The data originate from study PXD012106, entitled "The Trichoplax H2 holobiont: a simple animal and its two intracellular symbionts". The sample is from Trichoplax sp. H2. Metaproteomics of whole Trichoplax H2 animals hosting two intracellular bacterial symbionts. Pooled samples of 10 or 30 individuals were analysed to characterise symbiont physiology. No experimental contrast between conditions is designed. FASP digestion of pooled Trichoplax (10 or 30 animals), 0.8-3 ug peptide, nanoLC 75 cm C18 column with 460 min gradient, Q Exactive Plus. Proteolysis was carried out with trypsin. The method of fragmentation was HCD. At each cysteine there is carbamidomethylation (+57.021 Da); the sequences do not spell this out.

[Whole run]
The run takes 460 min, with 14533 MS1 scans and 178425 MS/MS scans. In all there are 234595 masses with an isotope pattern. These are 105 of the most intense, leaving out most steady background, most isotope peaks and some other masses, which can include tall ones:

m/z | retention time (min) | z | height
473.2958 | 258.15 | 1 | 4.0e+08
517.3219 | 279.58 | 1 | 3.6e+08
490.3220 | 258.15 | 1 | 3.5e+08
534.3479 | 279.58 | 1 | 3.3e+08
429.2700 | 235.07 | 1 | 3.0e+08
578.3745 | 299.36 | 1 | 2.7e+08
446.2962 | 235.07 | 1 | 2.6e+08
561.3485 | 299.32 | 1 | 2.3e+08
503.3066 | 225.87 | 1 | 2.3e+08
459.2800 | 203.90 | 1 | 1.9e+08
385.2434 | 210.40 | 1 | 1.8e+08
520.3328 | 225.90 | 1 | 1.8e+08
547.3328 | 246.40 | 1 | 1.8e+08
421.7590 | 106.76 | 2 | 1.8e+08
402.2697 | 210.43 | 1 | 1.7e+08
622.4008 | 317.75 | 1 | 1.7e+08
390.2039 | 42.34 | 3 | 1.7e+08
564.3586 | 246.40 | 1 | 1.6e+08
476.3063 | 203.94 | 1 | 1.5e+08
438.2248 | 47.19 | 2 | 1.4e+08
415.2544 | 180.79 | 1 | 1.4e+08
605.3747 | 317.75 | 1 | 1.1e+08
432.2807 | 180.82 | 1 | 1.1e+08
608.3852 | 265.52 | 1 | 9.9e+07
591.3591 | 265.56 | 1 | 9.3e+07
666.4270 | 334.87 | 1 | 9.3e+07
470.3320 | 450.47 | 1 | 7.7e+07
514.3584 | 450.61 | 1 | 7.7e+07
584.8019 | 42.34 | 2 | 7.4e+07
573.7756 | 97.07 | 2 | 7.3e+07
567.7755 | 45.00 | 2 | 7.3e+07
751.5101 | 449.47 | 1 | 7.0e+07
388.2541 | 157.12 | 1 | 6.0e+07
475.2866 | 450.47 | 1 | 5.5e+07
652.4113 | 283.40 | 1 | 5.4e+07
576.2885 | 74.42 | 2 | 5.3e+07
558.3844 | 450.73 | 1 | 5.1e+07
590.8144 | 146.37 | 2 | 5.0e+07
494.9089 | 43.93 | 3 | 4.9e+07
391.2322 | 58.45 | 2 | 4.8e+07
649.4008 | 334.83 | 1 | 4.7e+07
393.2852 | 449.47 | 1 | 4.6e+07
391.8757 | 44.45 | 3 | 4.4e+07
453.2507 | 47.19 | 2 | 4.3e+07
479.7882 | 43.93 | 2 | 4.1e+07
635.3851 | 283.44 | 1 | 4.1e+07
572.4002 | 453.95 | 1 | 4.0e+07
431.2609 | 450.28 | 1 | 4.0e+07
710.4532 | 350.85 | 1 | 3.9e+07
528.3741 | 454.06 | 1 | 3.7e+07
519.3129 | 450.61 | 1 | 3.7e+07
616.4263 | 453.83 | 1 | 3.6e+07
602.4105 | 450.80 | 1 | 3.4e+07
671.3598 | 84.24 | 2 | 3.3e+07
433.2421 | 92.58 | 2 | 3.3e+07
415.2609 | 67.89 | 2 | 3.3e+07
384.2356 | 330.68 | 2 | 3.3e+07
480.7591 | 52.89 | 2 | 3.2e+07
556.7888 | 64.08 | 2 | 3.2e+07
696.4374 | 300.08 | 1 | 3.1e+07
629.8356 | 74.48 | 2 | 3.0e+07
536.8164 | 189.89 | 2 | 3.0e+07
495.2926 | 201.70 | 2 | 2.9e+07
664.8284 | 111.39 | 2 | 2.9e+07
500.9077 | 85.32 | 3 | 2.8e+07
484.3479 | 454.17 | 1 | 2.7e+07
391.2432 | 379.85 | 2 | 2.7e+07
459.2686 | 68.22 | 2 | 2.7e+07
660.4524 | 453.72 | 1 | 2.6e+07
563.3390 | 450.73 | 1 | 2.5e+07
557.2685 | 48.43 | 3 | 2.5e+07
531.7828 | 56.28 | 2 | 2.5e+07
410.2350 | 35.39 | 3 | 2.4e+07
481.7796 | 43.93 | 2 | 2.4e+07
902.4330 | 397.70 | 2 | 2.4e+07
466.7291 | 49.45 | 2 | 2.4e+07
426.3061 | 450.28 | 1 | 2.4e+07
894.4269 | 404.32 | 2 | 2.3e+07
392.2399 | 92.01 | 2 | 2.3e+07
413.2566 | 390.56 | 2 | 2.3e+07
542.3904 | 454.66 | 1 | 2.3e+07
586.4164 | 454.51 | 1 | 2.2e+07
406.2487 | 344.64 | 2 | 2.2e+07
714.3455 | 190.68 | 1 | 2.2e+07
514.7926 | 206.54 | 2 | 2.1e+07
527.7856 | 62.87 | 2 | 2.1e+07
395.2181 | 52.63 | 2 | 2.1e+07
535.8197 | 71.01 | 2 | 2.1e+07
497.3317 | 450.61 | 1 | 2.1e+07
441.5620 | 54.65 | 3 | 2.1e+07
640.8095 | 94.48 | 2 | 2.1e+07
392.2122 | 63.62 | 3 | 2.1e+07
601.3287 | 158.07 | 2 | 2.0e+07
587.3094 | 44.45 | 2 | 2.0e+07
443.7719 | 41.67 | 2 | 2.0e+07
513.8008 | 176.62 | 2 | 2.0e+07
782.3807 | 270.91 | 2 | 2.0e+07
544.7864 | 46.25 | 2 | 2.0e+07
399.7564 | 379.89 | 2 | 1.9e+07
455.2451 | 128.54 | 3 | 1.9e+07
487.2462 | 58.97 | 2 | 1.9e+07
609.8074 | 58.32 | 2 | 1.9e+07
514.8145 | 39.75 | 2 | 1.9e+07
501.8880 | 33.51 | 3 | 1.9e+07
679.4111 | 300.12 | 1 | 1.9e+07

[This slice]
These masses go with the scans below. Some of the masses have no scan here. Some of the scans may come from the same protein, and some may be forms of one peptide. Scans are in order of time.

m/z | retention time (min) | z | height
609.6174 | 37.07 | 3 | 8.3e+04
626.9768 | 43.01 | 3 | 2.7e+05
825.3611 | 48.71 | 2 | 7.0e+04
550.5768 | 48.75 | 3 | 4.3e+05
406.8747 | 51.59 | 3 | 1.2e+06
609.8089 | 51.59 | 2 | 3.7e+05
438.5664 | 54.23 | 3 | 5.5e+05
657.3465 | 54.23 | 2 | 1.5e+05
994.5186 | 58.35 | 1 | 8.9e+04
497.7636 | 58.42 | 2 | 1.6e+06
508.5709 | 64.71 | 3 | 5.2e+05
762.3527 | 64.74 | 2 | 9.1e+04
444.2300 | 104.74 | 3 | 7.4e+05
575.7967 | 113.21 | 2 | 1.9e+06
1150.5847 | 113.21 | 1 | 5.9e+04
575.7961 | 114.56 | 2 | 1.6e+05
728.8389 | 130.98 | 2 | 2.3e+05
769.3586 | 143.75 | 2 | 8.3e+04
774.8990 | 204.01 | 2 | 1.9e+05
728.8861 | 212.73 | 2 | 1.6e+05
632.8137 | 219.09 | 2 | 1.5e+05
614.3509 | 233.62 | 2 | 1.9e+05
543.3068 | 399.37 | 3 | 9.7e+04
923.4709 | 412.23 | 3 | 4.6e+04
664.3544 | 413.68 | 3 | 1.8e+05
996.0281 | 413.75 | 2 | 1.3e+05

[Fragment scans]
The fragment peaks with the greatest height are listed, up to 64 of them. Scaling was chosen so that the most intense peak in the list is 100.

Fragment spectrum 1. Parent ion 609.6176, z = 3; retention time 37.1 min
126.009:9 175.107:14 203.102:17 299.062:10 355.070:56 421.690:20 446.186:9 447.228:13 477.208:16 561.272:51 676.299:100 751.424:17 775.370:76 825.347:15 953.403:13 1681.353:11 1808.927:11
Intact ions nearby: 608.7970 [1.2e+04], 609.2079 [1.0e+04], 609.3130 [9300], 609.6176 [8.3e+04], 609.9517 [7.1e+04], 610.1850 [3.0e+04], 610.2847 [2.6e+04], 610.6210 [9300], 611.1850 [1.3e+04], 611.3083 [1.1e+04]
Assignments: {"447.228": "y4", "561.272": "y5 +N", "676.299": "y6 +D", "775.370": "y7 +V", "203.102": "b2 +TT", "825.347": "b7", "953.403": "b8 +Q", "477.208": "b8²⁺", "175.107": "a2"}
Peptide matches:
* TTDNHQQQVVDNNASR (prob. 0.90)

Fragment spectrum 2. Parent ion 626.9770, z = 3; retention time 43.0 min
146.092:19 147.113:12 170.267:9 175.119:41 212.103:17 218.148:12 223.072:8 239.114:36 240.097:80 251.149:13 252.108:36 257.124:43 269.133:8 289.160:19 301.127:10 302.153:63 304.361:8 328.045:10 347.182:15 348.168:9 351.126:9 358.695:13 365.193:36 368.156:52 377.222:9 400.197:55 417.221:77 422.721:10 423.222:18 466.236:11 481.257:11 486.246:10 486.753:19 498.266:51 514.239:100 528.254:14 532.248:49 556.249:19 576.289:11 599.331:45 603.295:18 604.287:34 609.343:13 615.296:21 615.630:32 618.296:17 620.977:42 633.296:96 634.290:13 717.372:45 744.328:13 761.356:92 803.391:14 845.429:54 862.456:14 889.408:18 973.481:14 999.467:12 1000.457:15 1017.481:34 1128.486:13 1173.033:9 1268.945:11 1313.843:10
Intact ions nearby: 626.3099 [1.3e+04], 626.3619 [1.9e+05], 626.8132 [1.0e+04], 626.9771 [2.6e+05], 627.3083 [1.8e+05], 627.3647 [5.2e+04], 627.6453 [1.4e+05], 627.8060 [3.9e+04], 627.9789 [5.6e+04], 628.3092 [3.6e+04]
Assignments: {"175.119": "y1 +R", "289.160": "y2 +N", "417.221": "y3 +Q", "532.248": "y4 +D", "633.296": "y5 +T", "761.356": "y6 +Q", "889.408": "y7 +Q", "1017.481": "y8 +Q", "257.124": "b2 +QQ", "862.456": "b7", "400.197": "y3-NH3", "514.239": "y4-H2O", "615.296": "y5-H2O", "744.328": "y6-NH3", "999.467": "y8-H2O", "1000.457": "y8-NH3", "1128.486": "y9-NH3", "803.391": "y13-NH3²⁺", "239.114": "b2-H2O", "240.097": "b2-NH3", "368.156": "b3-NH3", "466.236": "b4-H2O", "603.295": "b5-H2O", "604.287": "b5-NH3", "302.153": "b5-H2O²⁺", "717.372": "b6-NH3", "358.695": "b6-H2O²⁺", "845.429": "b7-NH3", "422.721": "b7-H2O²⁺", "423.222": "b7-NH3²⁺", "973.481": "b8-NH3", "486.753": "b8-H2O²⁺", "620.977": "precursor-H2O³⁺", "251.149": "int. HL", "365.193": "int. QVH", "498.266": "int. LQQQ"}
Peptide matches:
* QQQVHLQQQQTDQNR (prob. 0.99)

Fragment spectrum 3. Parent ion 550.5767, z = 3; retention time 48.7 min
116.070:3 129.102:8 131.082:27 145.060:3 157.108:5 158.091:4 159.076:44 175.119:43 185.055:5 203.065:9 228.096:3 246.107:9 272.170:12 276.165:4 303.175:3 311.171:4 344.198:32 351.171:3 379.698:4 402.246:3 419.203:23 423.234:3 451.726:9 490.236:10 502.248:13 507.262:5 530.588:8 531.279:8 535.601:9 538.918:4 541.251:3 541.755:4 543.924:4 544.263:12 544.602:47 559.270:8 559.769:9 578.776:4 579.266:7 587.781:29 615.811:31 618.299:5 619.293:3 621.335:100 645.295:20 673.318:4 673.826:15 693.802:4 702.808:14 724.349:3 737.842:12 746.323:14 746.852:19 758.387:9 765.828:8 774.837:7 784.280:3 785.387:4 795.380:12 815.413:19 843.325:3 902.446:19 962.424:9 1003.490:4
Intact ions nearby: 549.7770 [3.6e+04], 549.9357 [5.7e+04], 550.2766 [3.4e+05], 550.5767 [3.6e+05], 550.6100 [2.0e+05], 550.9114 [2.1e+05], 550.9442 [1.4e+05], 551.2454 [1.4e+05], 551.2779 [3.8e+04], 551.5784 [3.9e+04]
Assignments: {"175.119": "y1 +R", "276.165": "y2 +T", "423.234": "y3 +F", "621.335": "y5 +PT", "311.171": "y5²⁺", "758.387": "y6 +H", "379.698": "y6²⁺", "815.413": "y7 +G", "902.446": "y8 +S", "451.726": "y8²⁺", "1003.490": "y9 +T", "502.248": "y9²⁺", "559.270": "y10²⁺ +N", "587.781": "y11²⁺ +G", "645.295": "y12²⁺ +D", "702.808": "y13²⁺ +D", "746.323": "y14²⁺ +S", "774.837": "y15²⁺ +G", "159.076": "b2 +TG", "246.107": "b3 +S", "157.108": "y1-H2O", "158.091": "y1-NH3", "578.776": "y11-H2O²⁺", "579.266": "y11-NH3²⁺", "693.802": "y13-H2O²⁺", "765.828": "y15-H2O²⁺", "228.096": "b3-H2O", "131.082": "a2", "145.060": "int. GS", "185.055": "int. SD-H2O", "203.065": "int. SD", "559.769": "y10²⁺+i"}
Peptide matches:
* TGSDDGNTSGHPTFTR (prob. 0.99)
Probably co-isolated: RFDAQTGADREVQR (3+), giving y2 303.175, y3 402.246, b3 419.203, b4 490.236, b5 618.299, b9 962.424

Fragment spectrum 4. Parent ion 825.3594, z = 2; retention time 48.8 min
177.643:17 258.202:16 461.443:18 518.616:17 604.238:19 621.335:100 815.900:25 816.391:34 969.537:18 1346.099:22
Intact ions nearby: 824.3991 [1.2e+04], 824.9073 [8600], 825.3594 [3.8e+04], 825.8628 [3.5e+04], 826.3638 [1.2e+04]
Assignments: {"621.335": "y5"}
Peptide matches:
* TGSDDGNTSGHPTFTR (prob. 0.60)
* something unlisted (prob. 0.40)

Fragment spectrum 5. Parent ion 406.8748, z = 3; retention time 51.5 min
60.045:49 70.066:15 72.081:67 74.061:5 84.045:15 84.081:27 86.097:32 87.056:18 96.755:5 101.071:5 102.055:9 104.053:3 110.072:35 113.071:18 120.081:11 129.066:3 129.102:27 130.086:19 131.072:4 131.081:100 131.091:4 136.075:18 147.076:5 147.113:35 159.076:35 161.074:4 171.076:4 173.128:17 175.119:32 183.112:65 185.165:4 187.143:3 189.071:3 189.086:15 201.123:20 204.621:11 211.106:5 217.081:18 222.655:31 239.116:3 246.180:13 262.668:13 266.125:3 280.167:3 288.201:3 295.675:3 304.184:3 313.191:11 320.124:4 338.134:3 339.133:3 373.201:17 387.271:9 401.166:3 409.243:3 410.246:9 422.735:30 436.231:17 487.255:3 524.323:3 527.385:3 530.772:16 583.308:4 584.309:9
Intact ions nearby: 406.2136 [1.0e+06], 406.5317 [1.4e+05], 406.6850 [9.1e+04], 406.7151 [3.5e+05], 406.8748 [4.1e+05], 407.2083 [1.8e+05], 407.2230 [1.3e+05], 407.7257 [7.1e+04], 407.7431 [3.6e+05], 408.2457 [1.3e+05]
Assignments: {"175.119": "y1 +R", "222.655": "y3²⁺ +LR", "280.167": "y4²⁺ +D", "373.201": "y6²⁺ +GE", "422.735": "y7²⁺ +V", "487.255": "y8²⁺ +E", "530.772": "y9²⁺ +S", "159.076": "b2 +SA", "60.045": "a1", "131.081": "a2", "189.086": "int. SE-CO", "217.081": "int. SE", "401.166": "int. VGED", "72.081": "imm. V", "84.045": "imm. E-H2O", "86.097": "imm. L/I", "102.055": "imm. E"}
Peptide matches:
* SASEVGEDLRR (prob. 0.99)

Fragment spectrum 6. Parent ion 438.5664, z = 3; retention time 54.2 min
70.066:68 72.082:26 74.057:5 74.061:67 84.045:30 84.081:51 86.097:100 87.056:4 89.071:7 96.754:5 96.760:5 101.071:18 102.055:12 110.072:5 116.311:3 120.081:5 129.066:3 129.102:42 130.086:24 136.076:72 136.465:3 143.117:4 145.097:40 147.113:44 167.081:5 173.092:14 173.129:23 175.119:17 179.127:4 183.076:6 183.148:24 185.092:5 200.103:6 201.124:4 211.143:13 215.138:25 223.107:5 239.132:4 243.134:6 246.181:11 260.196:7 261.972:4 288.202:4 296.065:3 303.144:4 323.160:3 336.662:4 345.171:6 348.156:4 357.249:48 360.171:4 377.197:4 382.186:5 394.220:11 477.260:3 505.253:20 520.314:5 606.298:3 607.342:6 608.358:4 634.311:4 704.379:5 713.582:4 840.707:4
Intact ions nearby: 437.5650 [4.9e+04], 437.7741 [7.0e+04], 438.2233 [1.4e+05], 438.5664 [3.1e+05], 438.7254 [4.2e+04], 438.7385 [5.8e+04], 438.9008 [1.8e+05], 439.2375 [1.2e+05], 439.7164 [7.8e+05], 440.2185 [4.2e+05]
Assignments: {"147.113": "y1 +K", "74.061": "y1²⁺", "260.196": "y2 +I", "357.249": "y3 +P", "179.127": "y3²⁺", "520.314": "y4 +Y", "607.342": "y5 +S", "377.197": "b3 +YRG", "505.253": "b4 +Q", "606.298": "b5 +T", "129.102": "y1-H2O", "130.086": "y1-NH3", "303.144": "b2-NH3", "360.171": "b3-NH3", "345.171": "b6-H2O²⁺", "477.260": "a4", "183.148": "int. PI-CO", "211.143": "int. PI", "348.156": "int. SYP", "70.066": "imm. P", "84.045": "imm. Q-NH3", "84.081": "imm. K-NH3", "86.097": "imm. L/I", "101.071": "imm. Q", "136.076": "imm. Y"}
Peptide matches:
* YRGQTTSYPIK (prob. 0.99)

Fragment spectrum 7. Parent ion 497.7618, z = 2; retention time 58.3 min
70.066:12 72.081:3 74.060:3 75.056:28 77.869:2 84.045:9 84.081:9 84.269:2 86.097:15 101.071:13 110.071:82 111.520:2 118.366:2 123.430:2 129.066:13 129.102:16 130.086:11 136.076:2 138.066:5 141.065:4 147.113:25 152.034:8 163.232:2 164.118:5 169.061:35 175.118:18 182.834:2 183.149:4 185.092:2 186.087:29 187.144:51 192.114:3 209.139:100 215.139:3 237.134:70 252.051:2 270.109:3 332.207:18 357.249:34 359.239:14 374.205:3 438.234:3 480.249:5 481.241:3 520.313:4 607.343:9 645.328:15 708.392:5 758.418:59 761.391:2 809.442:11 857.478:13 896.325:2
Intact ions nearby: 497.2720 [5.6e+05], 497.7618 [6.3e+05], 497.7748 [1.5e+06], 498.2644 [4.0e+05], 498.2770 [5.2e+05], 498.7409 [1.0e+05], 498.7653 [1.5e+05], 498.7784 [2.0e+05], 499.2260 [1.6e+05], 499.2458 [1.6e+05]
Against scan 6, this peptide measures about 319.17 Da lighter. Shared peaks include that scan's y1, y3, y4 and y5. Moved by the same mass: that scan's b4 to 186.087 (b2 here).
Assignments: {"147.113": "y1 +K", "357.249": "y3 +PI", "520.313": "y4 +Y", "607.343": "y5 +S", "708.392": "y6 +T", "809.442": "y7 +T", "186.087": "b2 +GQ", "129.102": "y1-H2O", "130.086": "y1-NH3", "169.061": "b2-NH3", "270.109": "b3-NH3", "374.205": "int. YPI", "70.066": "imm. P", "74.060": "imm. T", "84.045": "imm. Q-NH3", "84.081": "imm. K-NH3", "86.097": "imm. L/I", "101.071": "imm. Q", "136.076": "imm. Y"}
Peptide matches:
* GQTTSYPIK (prob. 0.99)
Probably co-isolated: HVLGNDIAR (2+), giving y1 175.118, b2 237.134, y3 359.239, y6 645.328, y7 758.418, y8 857.478

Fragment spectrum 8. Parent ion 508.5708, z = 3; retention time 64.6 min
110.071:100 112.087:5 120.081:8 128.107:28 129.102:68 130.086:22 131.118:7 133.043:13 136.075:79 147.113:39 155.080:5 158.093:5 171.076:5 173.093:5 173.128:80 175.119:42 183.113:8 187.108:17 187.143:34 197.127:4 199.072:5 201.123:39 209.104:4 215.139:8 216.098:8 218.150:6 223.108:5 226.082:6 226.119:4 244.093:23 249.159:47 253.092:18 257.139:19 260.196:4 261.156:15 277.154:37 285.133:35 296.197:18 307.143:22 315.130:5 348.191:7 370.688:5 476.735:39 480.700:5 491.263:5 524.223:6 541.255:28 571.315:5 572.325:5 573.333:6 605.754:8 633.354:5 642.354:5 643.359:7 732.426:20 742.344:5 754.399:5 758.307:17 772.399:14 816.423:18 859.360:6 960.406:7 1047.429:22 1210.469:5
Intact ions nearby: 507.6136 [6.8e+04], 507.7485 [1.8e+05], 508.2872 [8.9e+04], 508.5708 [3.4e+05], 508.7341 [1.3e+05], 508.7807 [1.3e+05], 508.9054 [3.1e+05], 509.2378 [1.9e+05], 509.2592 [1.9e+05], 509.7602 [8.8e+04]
Assignments: {"147.113": "y1 +K", "307.143": "y2 +C", "541.255": "y4 +PH", "758.307": "y6 +GC", "859.360": "y7 +T", "960.406": "y8 +T", "480.700": "y8²⁺", "1047.429": "y9 +S", "524.223": "y9²⁺", "605.754": "y10²⁺ +Y", "201.123": "b2 +VT", "129.102": "y1-H2O", "130.086": "y1-NH3", "183.113": "b2-H2O", "296.197": "b3-H2O", "173.128": "a2", "187.143": "int. TI-CO", "197.127": "int. TI-H2O", "215.139": "int. TI", "249.159": "int. IY-CO", "277.154": "int. IY", "110.071": "imm. H", "133.043": "imm. C(cam)", "136.075": "imm. Y"}
Peptide matches:
* VTIYSTTGCPHCK (prob. 0.99)

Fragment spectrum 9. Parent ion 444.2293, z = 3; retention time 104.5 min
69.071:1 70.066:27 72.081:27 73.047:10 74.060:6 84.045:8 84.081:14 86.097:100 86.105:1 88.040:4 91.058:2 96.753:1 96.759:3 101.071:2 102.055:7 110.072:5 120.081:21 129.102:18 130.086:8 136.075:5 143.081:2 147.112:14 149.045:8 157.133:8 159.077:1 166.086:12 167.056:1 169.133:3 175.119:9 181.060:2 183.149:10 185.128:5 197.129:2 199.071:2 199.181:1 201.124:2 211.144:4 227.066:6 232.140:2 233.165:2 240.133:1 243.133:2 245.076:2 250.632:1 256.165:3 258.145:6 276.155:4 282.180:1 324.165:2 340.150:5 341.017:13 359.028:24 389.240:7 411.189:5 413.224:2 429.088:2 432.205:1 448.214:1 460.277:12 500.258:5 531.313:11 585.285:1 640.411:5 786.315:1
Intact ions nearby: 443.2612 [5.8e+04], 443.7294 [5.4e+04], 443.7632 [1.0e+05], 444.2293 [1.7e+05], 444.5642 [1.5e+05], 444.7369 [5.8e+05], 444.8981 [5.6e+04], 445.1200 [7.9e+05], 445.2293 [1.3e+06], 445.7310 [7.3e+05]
Assignments: {"175.119": "y1 +R", "413.224": "y3 +TH", "500.258": "y4 +S", "250.632": "y4²⁺", "324.165": "y5²⁺ +F", "432.205": "y7²⁺ +TD", "197.129": "b2 +VP", "169.133": "a2", "157.133": "int. IA-CO", "159.077": "int. AS", "183.149": "int. PI-CO", "185.128": "int. IA", "211.144": "int. PI", "282.180": "int. PIA", "585.285": "int. PIASTD", "70.066": "imm. P", "72.081": "imm. V", "74.060": "imm. T", "86.097": "imm. L/I", "88.040": "imm. D", "110.072": "imm. H", "120.081": "imm. F"}
Peptide matches:
* VPIASTDFSTHR (prob. 0.98)

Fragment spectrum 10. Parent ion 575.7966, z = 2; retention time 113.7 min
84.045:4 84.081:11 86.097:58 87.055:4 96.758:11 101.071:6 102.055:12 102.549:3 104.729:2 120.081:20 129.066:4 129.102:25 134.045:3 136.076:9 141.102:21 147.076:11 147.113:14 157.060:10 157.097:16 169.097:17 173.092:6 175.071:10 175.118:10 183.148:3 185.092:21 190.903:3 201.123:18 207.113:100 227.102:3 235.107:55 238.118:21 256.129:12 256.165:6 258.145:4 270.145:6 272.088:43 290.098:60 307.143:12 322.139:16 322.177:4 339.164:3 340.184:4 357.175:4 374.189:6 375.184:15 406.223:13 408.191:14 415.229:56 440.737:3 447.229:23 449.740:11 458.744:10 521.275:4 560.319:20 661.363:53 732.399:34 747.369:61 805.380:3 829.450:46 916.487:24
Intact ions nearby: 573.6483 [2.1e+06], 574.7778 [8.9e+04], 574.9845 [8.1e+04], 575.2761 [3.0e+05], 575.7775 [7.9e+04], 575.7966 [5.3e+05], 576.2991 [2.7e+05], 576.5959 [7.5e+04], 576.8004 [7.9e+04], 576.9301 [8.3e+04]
Assignments: {"175.118": "y1 +R", "447.229": "y4 +NTG", "560.319": "y5 +I", "661.363": "y6 +T", "732.399": "y7 +A", "829.450": "y8 +P", "415.229": "y8²⁺", "916.487": "y9 +S", "458.744": "y9²⁺", "235.107": "b2 +SF", "322.139": "b3 +S", "322.177": "y6-H2O²⁺", "406.223": "y8-H2O²⁺", "449.740": "y9-H2O²⁺", "207.113": "a2", "141.102": "int. PA-CO", "157.097": "int. SP-CO", "169.097": "int. PA", "173.092": "int. AT", "185.092": "int. SP", "238.118": "int. SPA-H2O", "256.129": "int. SPA", "270.145": "int. PAT", "357.175": "int. SPAT", "86.097": "imm. L/I", "87.055": "imm. N", "120.081": "imm. F"}
Peptide matches:
* SFSPATINTGR (prob. 0.99)

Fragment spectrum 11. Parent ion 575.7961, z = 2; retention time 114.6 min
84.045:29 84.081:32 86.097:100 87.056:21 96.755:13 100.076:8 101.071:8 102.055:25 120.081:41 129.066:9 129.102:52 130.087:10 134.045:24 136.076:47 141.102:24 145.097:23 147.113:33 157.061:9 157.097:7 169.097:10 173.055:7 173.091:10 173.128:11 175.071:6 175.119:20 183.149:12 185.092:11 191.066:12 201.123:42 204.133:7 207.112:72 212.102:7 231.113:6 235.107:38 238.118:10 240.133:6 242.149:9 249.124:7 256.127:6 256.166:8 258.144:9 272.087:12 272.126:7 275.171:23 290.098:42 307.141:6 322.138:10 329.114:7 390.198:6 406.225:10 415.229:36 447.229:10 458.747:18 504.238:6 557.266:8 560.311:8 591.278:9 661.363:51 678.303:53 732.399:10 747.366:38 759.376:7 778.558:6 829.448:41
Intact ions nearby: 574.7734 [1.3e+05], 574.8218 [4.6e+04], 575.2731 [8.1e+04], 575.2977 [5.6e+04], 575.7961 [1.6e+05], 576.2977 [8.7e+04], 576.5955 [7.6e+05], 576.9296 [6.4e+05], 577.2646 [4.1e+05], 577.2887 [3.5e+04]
Same precursor as scan 10. Shared peaks include scan 10's y1, y4, y5, y6, y7, y8, y8²⁺ and y9²⁺.
Assignments: {"175.119": "y1 +R", "447.229": "y4 +NTG", "560.311": "y5 +I", "661.363": "y6 +T", "732.399": "y7 +A", "829.448": "y8 +P", "415.229": "y8²⁺", "458.747": "y9²⁺ +S", "235.107": "b2 +SF", "322.138": "b3 +S", "591.278": "b6 +PAT", "406.225": "y8-H2O²⁺", "207.112": "a2", "238.118": "int. SPA-H2O", "256.127": "int. SPA", "86.097": "imm. L/I", "87.056": "imm. N", "120.081": "imm. F"}
Peptide matches:
* SFSPATINTGR (prob. 0.99)

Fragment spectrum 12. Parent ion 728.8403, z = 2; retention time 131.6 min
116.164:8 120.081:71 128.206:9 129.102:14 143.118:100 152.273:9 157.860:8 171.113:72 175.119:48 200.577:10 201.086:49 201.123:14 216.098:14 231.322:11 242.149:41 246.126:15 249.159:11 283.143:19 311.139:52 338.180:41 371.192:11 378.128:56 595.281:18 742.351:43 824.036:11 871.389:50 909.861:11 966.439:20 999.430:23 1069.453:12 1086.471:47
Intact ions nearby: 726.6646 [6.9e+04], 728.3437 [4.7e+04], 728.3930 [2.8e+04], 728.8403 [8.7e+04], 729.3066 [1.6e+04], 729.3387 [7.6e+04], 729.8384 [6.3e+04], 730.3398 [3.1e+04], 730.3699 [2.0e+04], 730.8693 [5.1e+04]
Assignments: {"175.119": "y1 +R", "338.180": "y2 +Y", "595.281": "y4 +QE", "742.351": "y5 +F", "871.389": "y6 +E", "1086.471": "y8 +SQ", "171.113": "b2 +GI", "242.149": "b3 +A", "371.192": "b4 +E", "1069.453": "y8-NH3", "143.118": "a2", "201.086": "int. AE", "216.098": "int. SQ", "120.081": "imm. F"}
Peptide matches:
* GIAESQEFQEYR (prob. 0.99)

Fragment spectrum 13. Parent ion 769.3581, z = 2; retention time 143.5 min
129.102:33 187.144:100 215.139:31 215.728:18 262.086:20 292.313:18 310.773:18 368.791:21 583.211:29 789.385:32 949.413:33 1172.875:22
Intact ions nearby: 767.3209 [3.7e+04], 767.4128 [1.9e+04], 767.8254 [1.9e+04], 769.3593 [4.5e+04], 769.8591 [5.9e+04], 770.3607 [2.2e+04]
Assignments: {"789.385": "y7", "949.413": "y8 +C", "215.139": "b2 +TI", "187.144": "a2", "262.086": "int. TC"}
Peptide matches:
* TITCLCLDNSGQR (prob. 0.90)

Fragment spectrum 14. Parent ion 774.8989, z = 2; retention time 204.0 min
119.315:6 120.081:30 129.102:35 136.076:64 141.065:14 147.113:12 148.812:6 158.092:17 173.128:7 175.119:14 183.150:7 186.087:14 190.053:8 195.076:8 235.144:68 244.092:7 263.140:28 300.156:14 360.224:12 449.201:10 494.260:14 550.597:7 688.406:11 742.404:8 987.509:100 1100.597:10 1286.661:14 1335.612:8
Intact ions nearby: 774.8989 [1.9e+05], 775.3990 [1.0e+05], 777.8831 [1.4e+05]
Assignments: {"175.119": "y1 +R", "987.509": "y9", "494.260": "y9²⁺", "1100.597": "y10 +I", "1286.661": "y12 +GE", "263.140": "b2 +YV", "449.201": "b4 +GE", "158.092": "y1-NH3", "235.144": "a2", "300.156": "int. GEI", "136.076": "imm. Y"}
Peptide matches:
* YVGEIPADTESLVR (prob. 0.90)

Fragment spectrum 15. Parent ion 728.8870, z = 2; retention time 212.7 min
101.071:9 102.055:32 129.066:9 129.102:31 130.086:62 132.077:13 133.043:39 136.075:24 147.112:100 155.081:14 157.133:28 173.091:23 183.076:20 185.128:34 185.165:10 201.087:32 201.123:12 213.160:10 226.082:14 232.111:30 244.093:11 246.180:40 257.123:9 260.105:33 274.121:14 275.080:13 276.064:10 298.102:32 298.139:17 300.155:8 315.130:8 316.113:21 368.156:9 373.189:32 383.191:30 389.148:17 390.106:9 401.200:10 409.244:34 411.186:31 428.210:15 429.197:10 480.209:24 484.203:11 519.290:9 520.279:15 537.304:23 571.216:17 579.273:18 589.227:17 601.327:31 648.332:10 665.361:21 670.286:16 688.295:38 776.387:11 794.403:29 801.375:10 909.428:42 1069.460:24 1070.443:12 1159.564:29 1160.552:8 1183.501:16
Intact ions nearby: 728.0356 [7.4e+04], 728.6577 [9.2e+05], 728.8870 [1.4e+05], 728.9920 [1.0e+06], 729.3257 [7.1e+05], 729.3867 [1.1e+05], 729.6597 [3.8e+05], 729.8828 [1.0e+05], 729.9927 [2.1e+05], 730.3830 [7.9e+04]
Assignments: {"601.327": "y5", "1159.564": "y10", "185.128": "b2 +LA", "157.133": "a2", "101.071": "imm. Q", "102.055": "imm. E"}
Peptide matches:
* LAISDDQLPESLR (prob. 0.70)
* something unlisted (prob. 0.30)
Probably co-isolated: EADLCVLAENCDEQQYVK (3+), giving y1 147.112, b2 201.087, y2 246.180, b3 316.113, y3 409.244, b4 429.197, y4 537.304, b5 589.227, y5 665.361, b6 688.295, y6 794.403, y7 909.428, y8 1069.460, y9 1183.501

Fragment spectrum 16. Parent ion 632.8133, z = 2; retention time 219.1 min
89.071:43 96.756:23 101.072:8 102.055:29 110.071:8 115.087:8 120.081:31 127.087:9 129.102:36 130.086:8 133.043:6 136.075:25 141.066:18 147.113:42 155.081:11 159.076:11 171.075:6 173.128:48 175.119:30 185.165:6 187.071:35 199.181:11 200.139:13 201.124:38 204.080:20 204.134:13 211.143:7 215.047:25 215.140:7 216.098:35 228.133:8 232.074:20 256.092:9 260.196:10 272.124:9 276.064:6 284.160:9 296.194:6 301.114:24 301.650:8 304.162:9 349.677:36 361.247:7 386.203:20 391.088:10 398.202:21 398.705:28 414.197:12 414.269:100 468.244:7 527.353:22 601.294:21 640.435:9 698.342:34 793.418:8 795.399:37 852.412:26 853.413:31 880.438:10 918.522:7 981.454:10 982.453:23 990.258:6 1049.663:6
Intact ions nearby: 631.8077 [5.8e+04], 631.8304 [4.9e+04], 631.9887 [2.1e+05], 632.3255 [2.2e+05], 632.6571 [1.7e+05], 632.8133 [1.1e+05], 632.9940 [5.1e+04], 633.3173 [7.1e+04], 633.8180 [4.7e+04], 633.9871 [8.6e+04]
Assignments: {"147.113": "y1 +K", "204.134": "y2 +G", "414.269": "y4 +PL", "527.353": "y5 +L", "640.435": "y6 +L", "918.522": "y8 +DY", "232.074": "b2 +AC", "129.102": "y1-H2O", "130.086": "y1-NH3", "204.080": "a2", "391.088": "int. CDD", "133.043": "imm. C(cam)", "136.075": "imm. Y"}
Peptide matches:
* ACDDYLLPLGK (prob. 0.99)

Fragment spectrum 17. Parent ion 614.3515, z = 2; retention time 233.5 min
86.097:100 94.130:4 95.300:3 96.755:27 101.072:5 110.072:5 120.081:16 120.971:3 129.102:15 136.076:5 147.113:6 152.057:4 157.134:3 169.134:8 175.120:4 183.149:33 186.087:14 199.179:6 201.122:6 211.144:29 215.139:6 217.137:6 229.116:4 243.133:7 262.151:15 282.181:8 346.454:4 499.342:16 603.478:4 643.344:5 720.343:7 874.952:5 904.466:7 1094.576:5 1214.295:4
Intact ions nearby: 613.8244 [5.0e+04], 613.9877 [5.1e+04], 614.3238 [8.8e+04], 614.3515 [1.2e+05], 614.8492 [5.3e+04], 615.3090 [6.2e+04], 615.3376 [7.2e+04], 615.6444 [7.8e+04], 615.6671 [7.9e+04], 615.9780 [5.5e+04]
Assignments: {"175.120": "y1 +R", "262.151": "y2 +S", "720.343": "y6", "904.466": "y8 +AL", "211.144": "b2 +LP", "183.149": "a2", "201.122": "int. LD-CO", "215.139": "int. LT", "229.116": "int. LD", "243.133": "int. EL", "282.181": "int. PIA", "86.097": "imm. L/I"}
Peptide matches:
* LPIALTELDSR (prob. 0.99)

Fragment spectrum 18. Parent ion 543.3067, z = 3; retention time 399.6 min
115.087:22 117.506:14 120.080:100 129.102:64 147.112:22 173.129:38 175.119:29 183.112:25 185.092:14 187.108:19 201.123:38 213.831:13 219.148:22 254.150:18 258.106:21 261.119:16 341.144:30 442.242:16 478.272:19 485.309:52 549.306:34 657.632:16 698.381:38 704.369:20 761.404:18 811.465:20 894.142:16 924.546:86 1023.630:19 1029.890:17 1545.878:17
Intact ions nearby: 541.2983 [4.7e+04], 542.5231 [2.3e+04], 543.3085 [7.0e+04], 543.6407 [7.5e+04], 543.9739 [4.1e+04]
Assignments: {"147.112": "y1 +K", "698.381": "y6", "811.465": "y7 +I", "924.546": "y8 +L", "201.123": "b2 +IS", "129.102": "y1-H2O", "183.112": "b2-H2O", "254.150": "b3-H2O", "173.129": "a2", "258.106": "int. AAD", "120.080": "imm. F"}
Peptide matches:
* ISAADFVLIVHDLSK (prob. 0.90)

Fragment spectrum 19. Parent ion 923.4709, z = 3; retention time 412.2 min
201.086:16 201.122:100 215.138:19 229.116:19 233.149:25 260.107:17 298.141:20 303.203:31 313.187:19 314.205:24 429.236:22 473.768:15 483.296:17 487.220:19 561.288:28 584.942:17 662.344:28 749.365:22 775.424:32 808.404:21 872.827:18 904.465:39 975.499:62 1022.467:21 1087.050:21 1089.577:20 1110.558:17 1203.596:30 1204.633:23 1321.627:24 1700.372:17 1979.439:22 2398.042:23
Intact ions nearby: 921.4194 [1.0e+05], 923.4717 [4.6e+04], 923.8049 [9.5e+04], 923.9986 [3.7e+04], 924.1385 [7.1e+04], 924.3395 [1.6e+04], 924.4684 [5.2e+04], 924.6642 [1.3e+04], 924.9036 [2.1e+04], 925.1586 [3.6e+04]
Assignments: {"303.203": "y3 +GVK", "561.288": "y5 +EE", "662.344": "y6 +T", "775.424": "y7 +I", "904.465": "y8 +E", "975.499": "y9 +A", "1203.596": "y11 +DL", "201.122": "b2 +SI", "314.205": "b3 +L", "1022.467": "b10", "1321.627": "b13-H2O", "201.086": "int. AE", "215.138": "int. LT", "260.107": "int. QM", "429.236": "int. SLLD"}
Peptide matches:
* SILTDSGGYQMVSLLDLAEITEEGVK (prob. 0.90)

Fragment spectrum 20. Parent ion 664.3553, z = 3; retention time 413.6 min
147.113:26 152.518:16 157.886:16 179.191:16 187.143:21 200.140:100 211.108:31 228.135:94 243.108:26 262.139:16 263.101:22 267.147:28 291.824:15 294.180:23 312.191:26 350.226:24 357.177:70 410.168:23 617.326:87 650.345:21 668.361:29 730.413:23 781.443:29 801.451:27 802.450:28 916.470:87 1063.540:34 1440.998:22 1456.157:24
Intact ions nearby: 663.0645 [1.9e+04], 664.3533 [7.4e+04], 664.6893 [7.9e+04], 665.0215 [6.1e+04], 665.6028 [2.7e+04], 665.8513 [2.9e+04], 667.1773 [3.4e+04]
Assignments: {"147.113": "y1 +K", "262.139": "y2 +D", "617.326": "y5 +NQL", "730.413": "y6 +L", "801.451": "y7 +A", "916.470": "y8 +D", "1063.540": "y9 +F", "228.135": "b2 +NL", "357.177": "b3 +E", "668.361": "b6 +PTI", "781.443": "b7 +L", "211.108": "b2-NH3", "650.345": "b6-H2O", "200.140": "a2", "243.108": "int. NQ", "263.101": "int. FD", "294.180": "int. PTI-H2O", "312.191": "int. PTI", "410.168": "int. FFD", "802.450": "y7+i"}
Peptide matches:
* NLEPTILFFDALNQLDK (prob. 0.99)

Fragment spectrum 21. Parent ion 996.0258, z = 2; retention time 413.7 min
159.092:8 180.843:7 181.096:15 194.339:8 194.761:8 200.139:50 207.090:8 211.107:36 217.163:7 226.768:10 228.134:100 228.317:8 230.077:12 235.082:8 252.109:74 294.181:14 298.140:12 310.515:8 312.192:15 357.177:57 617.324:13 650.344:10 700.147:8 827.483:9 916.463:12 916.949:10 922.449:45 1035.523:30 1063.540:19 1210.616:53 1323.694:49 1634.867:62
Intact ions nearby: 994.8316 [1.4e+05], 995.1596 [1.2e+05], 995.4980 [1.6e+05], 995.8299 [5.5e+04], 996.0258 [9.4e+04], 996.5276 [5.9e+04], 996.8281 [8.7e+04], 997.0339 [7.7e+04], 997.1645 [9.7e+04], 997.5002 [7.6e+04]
Same neutral mass as scan 20, at another charge and at about the same time. Recurring here: scan 20's b2, b3, y5, y8 and y9.
Assignments: {"617.324": "y5", "916.463": "y8 +DAL", "1063.540": "y9 +F", "1210.616": "y10 +F", "1323.694": "y11 +L", "1634.867": "y14 +PTI", "228.134": "b2 +NL", "357.177": "b3 +E", "211.107": "b2-NH3", "650.344": "b6-H2O", "200.139": "a2", "294.181": "int. PTI-H2O", "312.192": "int. PTI"}
Peptide matches:
* NLEPTILFFDALNQLDK (prob. 0.90)

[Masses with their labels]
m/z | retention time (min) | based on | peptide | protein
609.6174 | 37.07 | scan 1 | TTDNHQQQVVDNNASR | GYF domain-containing protein (B3RZQ7)
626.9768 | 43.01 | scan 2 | QQQVHLQQQQTDQNR | GYF domain-containing protein (B3RZQ7)
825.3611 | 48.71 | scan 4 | TGSDDGNTSGHPTFTR (uncertain) | GYF domain-containing protein (B3RZQ7), if the peptide is right
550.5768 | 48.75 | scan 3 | TGSDDGNTSGHPTFTR | GYF domain-containing protein (B3RZQ7)
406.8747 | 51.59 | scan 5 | SASEVGEDLRR | Uncharacterized protein (B3S2L2)
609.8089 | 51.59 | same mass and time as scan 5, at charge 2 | SASEVGEDLRR | Uncharacterized protein (B3S2L2)
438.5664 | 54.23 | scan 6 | YRGQTTSYPIK | Translocon Sec61/SecY plug domain-containing protein (B3RQT2)
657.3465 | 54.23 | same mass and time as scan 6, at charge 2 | YRGQTTSYPIK | Translocon Sec61/SecY plug domain-containing protein (B3RQT2)
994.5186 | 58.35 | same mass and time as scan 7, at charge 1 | GQTTSYPIK | Translocon Sec61/SecY plug domain-containing protein (B3RQT2)
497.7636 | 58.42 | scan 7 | GQTTSYPIK | Translocon Sec61/SecY plug domain-containing protein (B3RQT2)
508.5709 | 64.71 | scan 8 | VTIYSTTGCPHCK | Uncharacterized protein (B3S2L2)
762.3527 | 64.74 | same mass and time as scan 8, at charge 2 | VTIYSTTGCPHCK | Uncharacterized protein (B3S2L2)
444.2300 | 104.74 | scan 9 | VPIASTDFSTHR | Glucosylceramidase (B3RRR4)
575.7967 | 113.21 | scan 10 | SFSPATINTGR | Translocon Sec61/SecY plug domain-containing protein (B3RQT2)
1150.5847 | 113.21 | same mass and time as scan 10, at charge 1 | SFSPATINTGR | Translocon Sec61/SecY plug domain-containing protein (B3RQT2)
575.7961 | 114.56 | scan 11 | SFSPATINTGR | Translocon Sec61/SecY plug domain-containing protein (B3RQT2)
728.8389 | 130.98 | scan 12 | GIAESQEFQEYR | Uncharacterized protein (B3S2L2)
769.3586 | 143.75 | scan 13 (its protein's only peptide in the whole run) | TITCLCLDNSGQR | U3 small nucleolar RNA-associated protein 15 homolog (B3S863) (rests on one peptide)
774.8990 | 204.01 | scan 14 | YVGEIPADTESLVR | Uncharacterized protein (B3RWW6)
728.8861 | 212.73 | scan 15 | LAISDDQLPESLR (uncertain) | GYF domain-containing protein (B3RZQ7), if the peptide is right
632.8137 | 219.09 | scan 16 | ACDDYLLPLGK | GYF domain-containing protein (B3RZQ7)
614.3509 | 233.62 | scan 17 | LPIALTELDSR | Uncharacterized protein (B3S2L2)
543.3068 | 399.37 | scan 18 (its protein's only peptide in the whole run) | ISAADFVLIVHDLSK | TrmE-type G domain-containing protein (B3RPZ6) (rests on one peptide)
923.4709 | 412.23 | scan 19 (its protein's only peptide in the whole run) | SILTDSGGYQMVSLLDLAEITEEGVK | Queuine tRNA-ribosyltransferase catalytic subunit 1 (B3RNX6) (rests on one peptide)
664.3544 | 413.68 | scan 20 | NLEPTILFFDALNQLDK | Uncharacterized protein (B3RWW6)
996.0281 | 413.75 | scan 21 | NLEPTILFFDALNQLDK | Uncharacterized protein (B3RWW6)

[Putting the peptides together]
- Scans 1, 2, 3 and 16: 4 peptides of GYF domain-containing protein (TRIADDRAFT_57541, B3RZQ7, Trichoplax adhaerens). These scans cover residues 137-152, 390-405, 464-474 and 764-778 of its 1098 residues. Scans 4 and 15 may belong here too.
- Scans 5, 8, 12 and 17: 4 peptides of Uncharacterized protein (TRIADDRAFT_64079, B3S2L2, Trichoplax adhaerens). These scans cover residues 150-162, 349-359, 380-391 and 485-495 of its 576 residues.
- Scans 6, 7, 10 and 11: 3 peptides of Translocon Sec61/SecY plug domain-containing protein (TRIADDRAFT_63808, B3RQT2, Trichoplax adhaerens). These scans cover residues 205-215 and 282-292 of its 486 residues.
- Scans 14, 20 and 21: 2 peptides of Uncharacterized protein (TRIADDRAFT_25073, B3RWW6, Trichoplax adhaerens). These scans cover residues 363-376 and 386-402 of its 631 residues.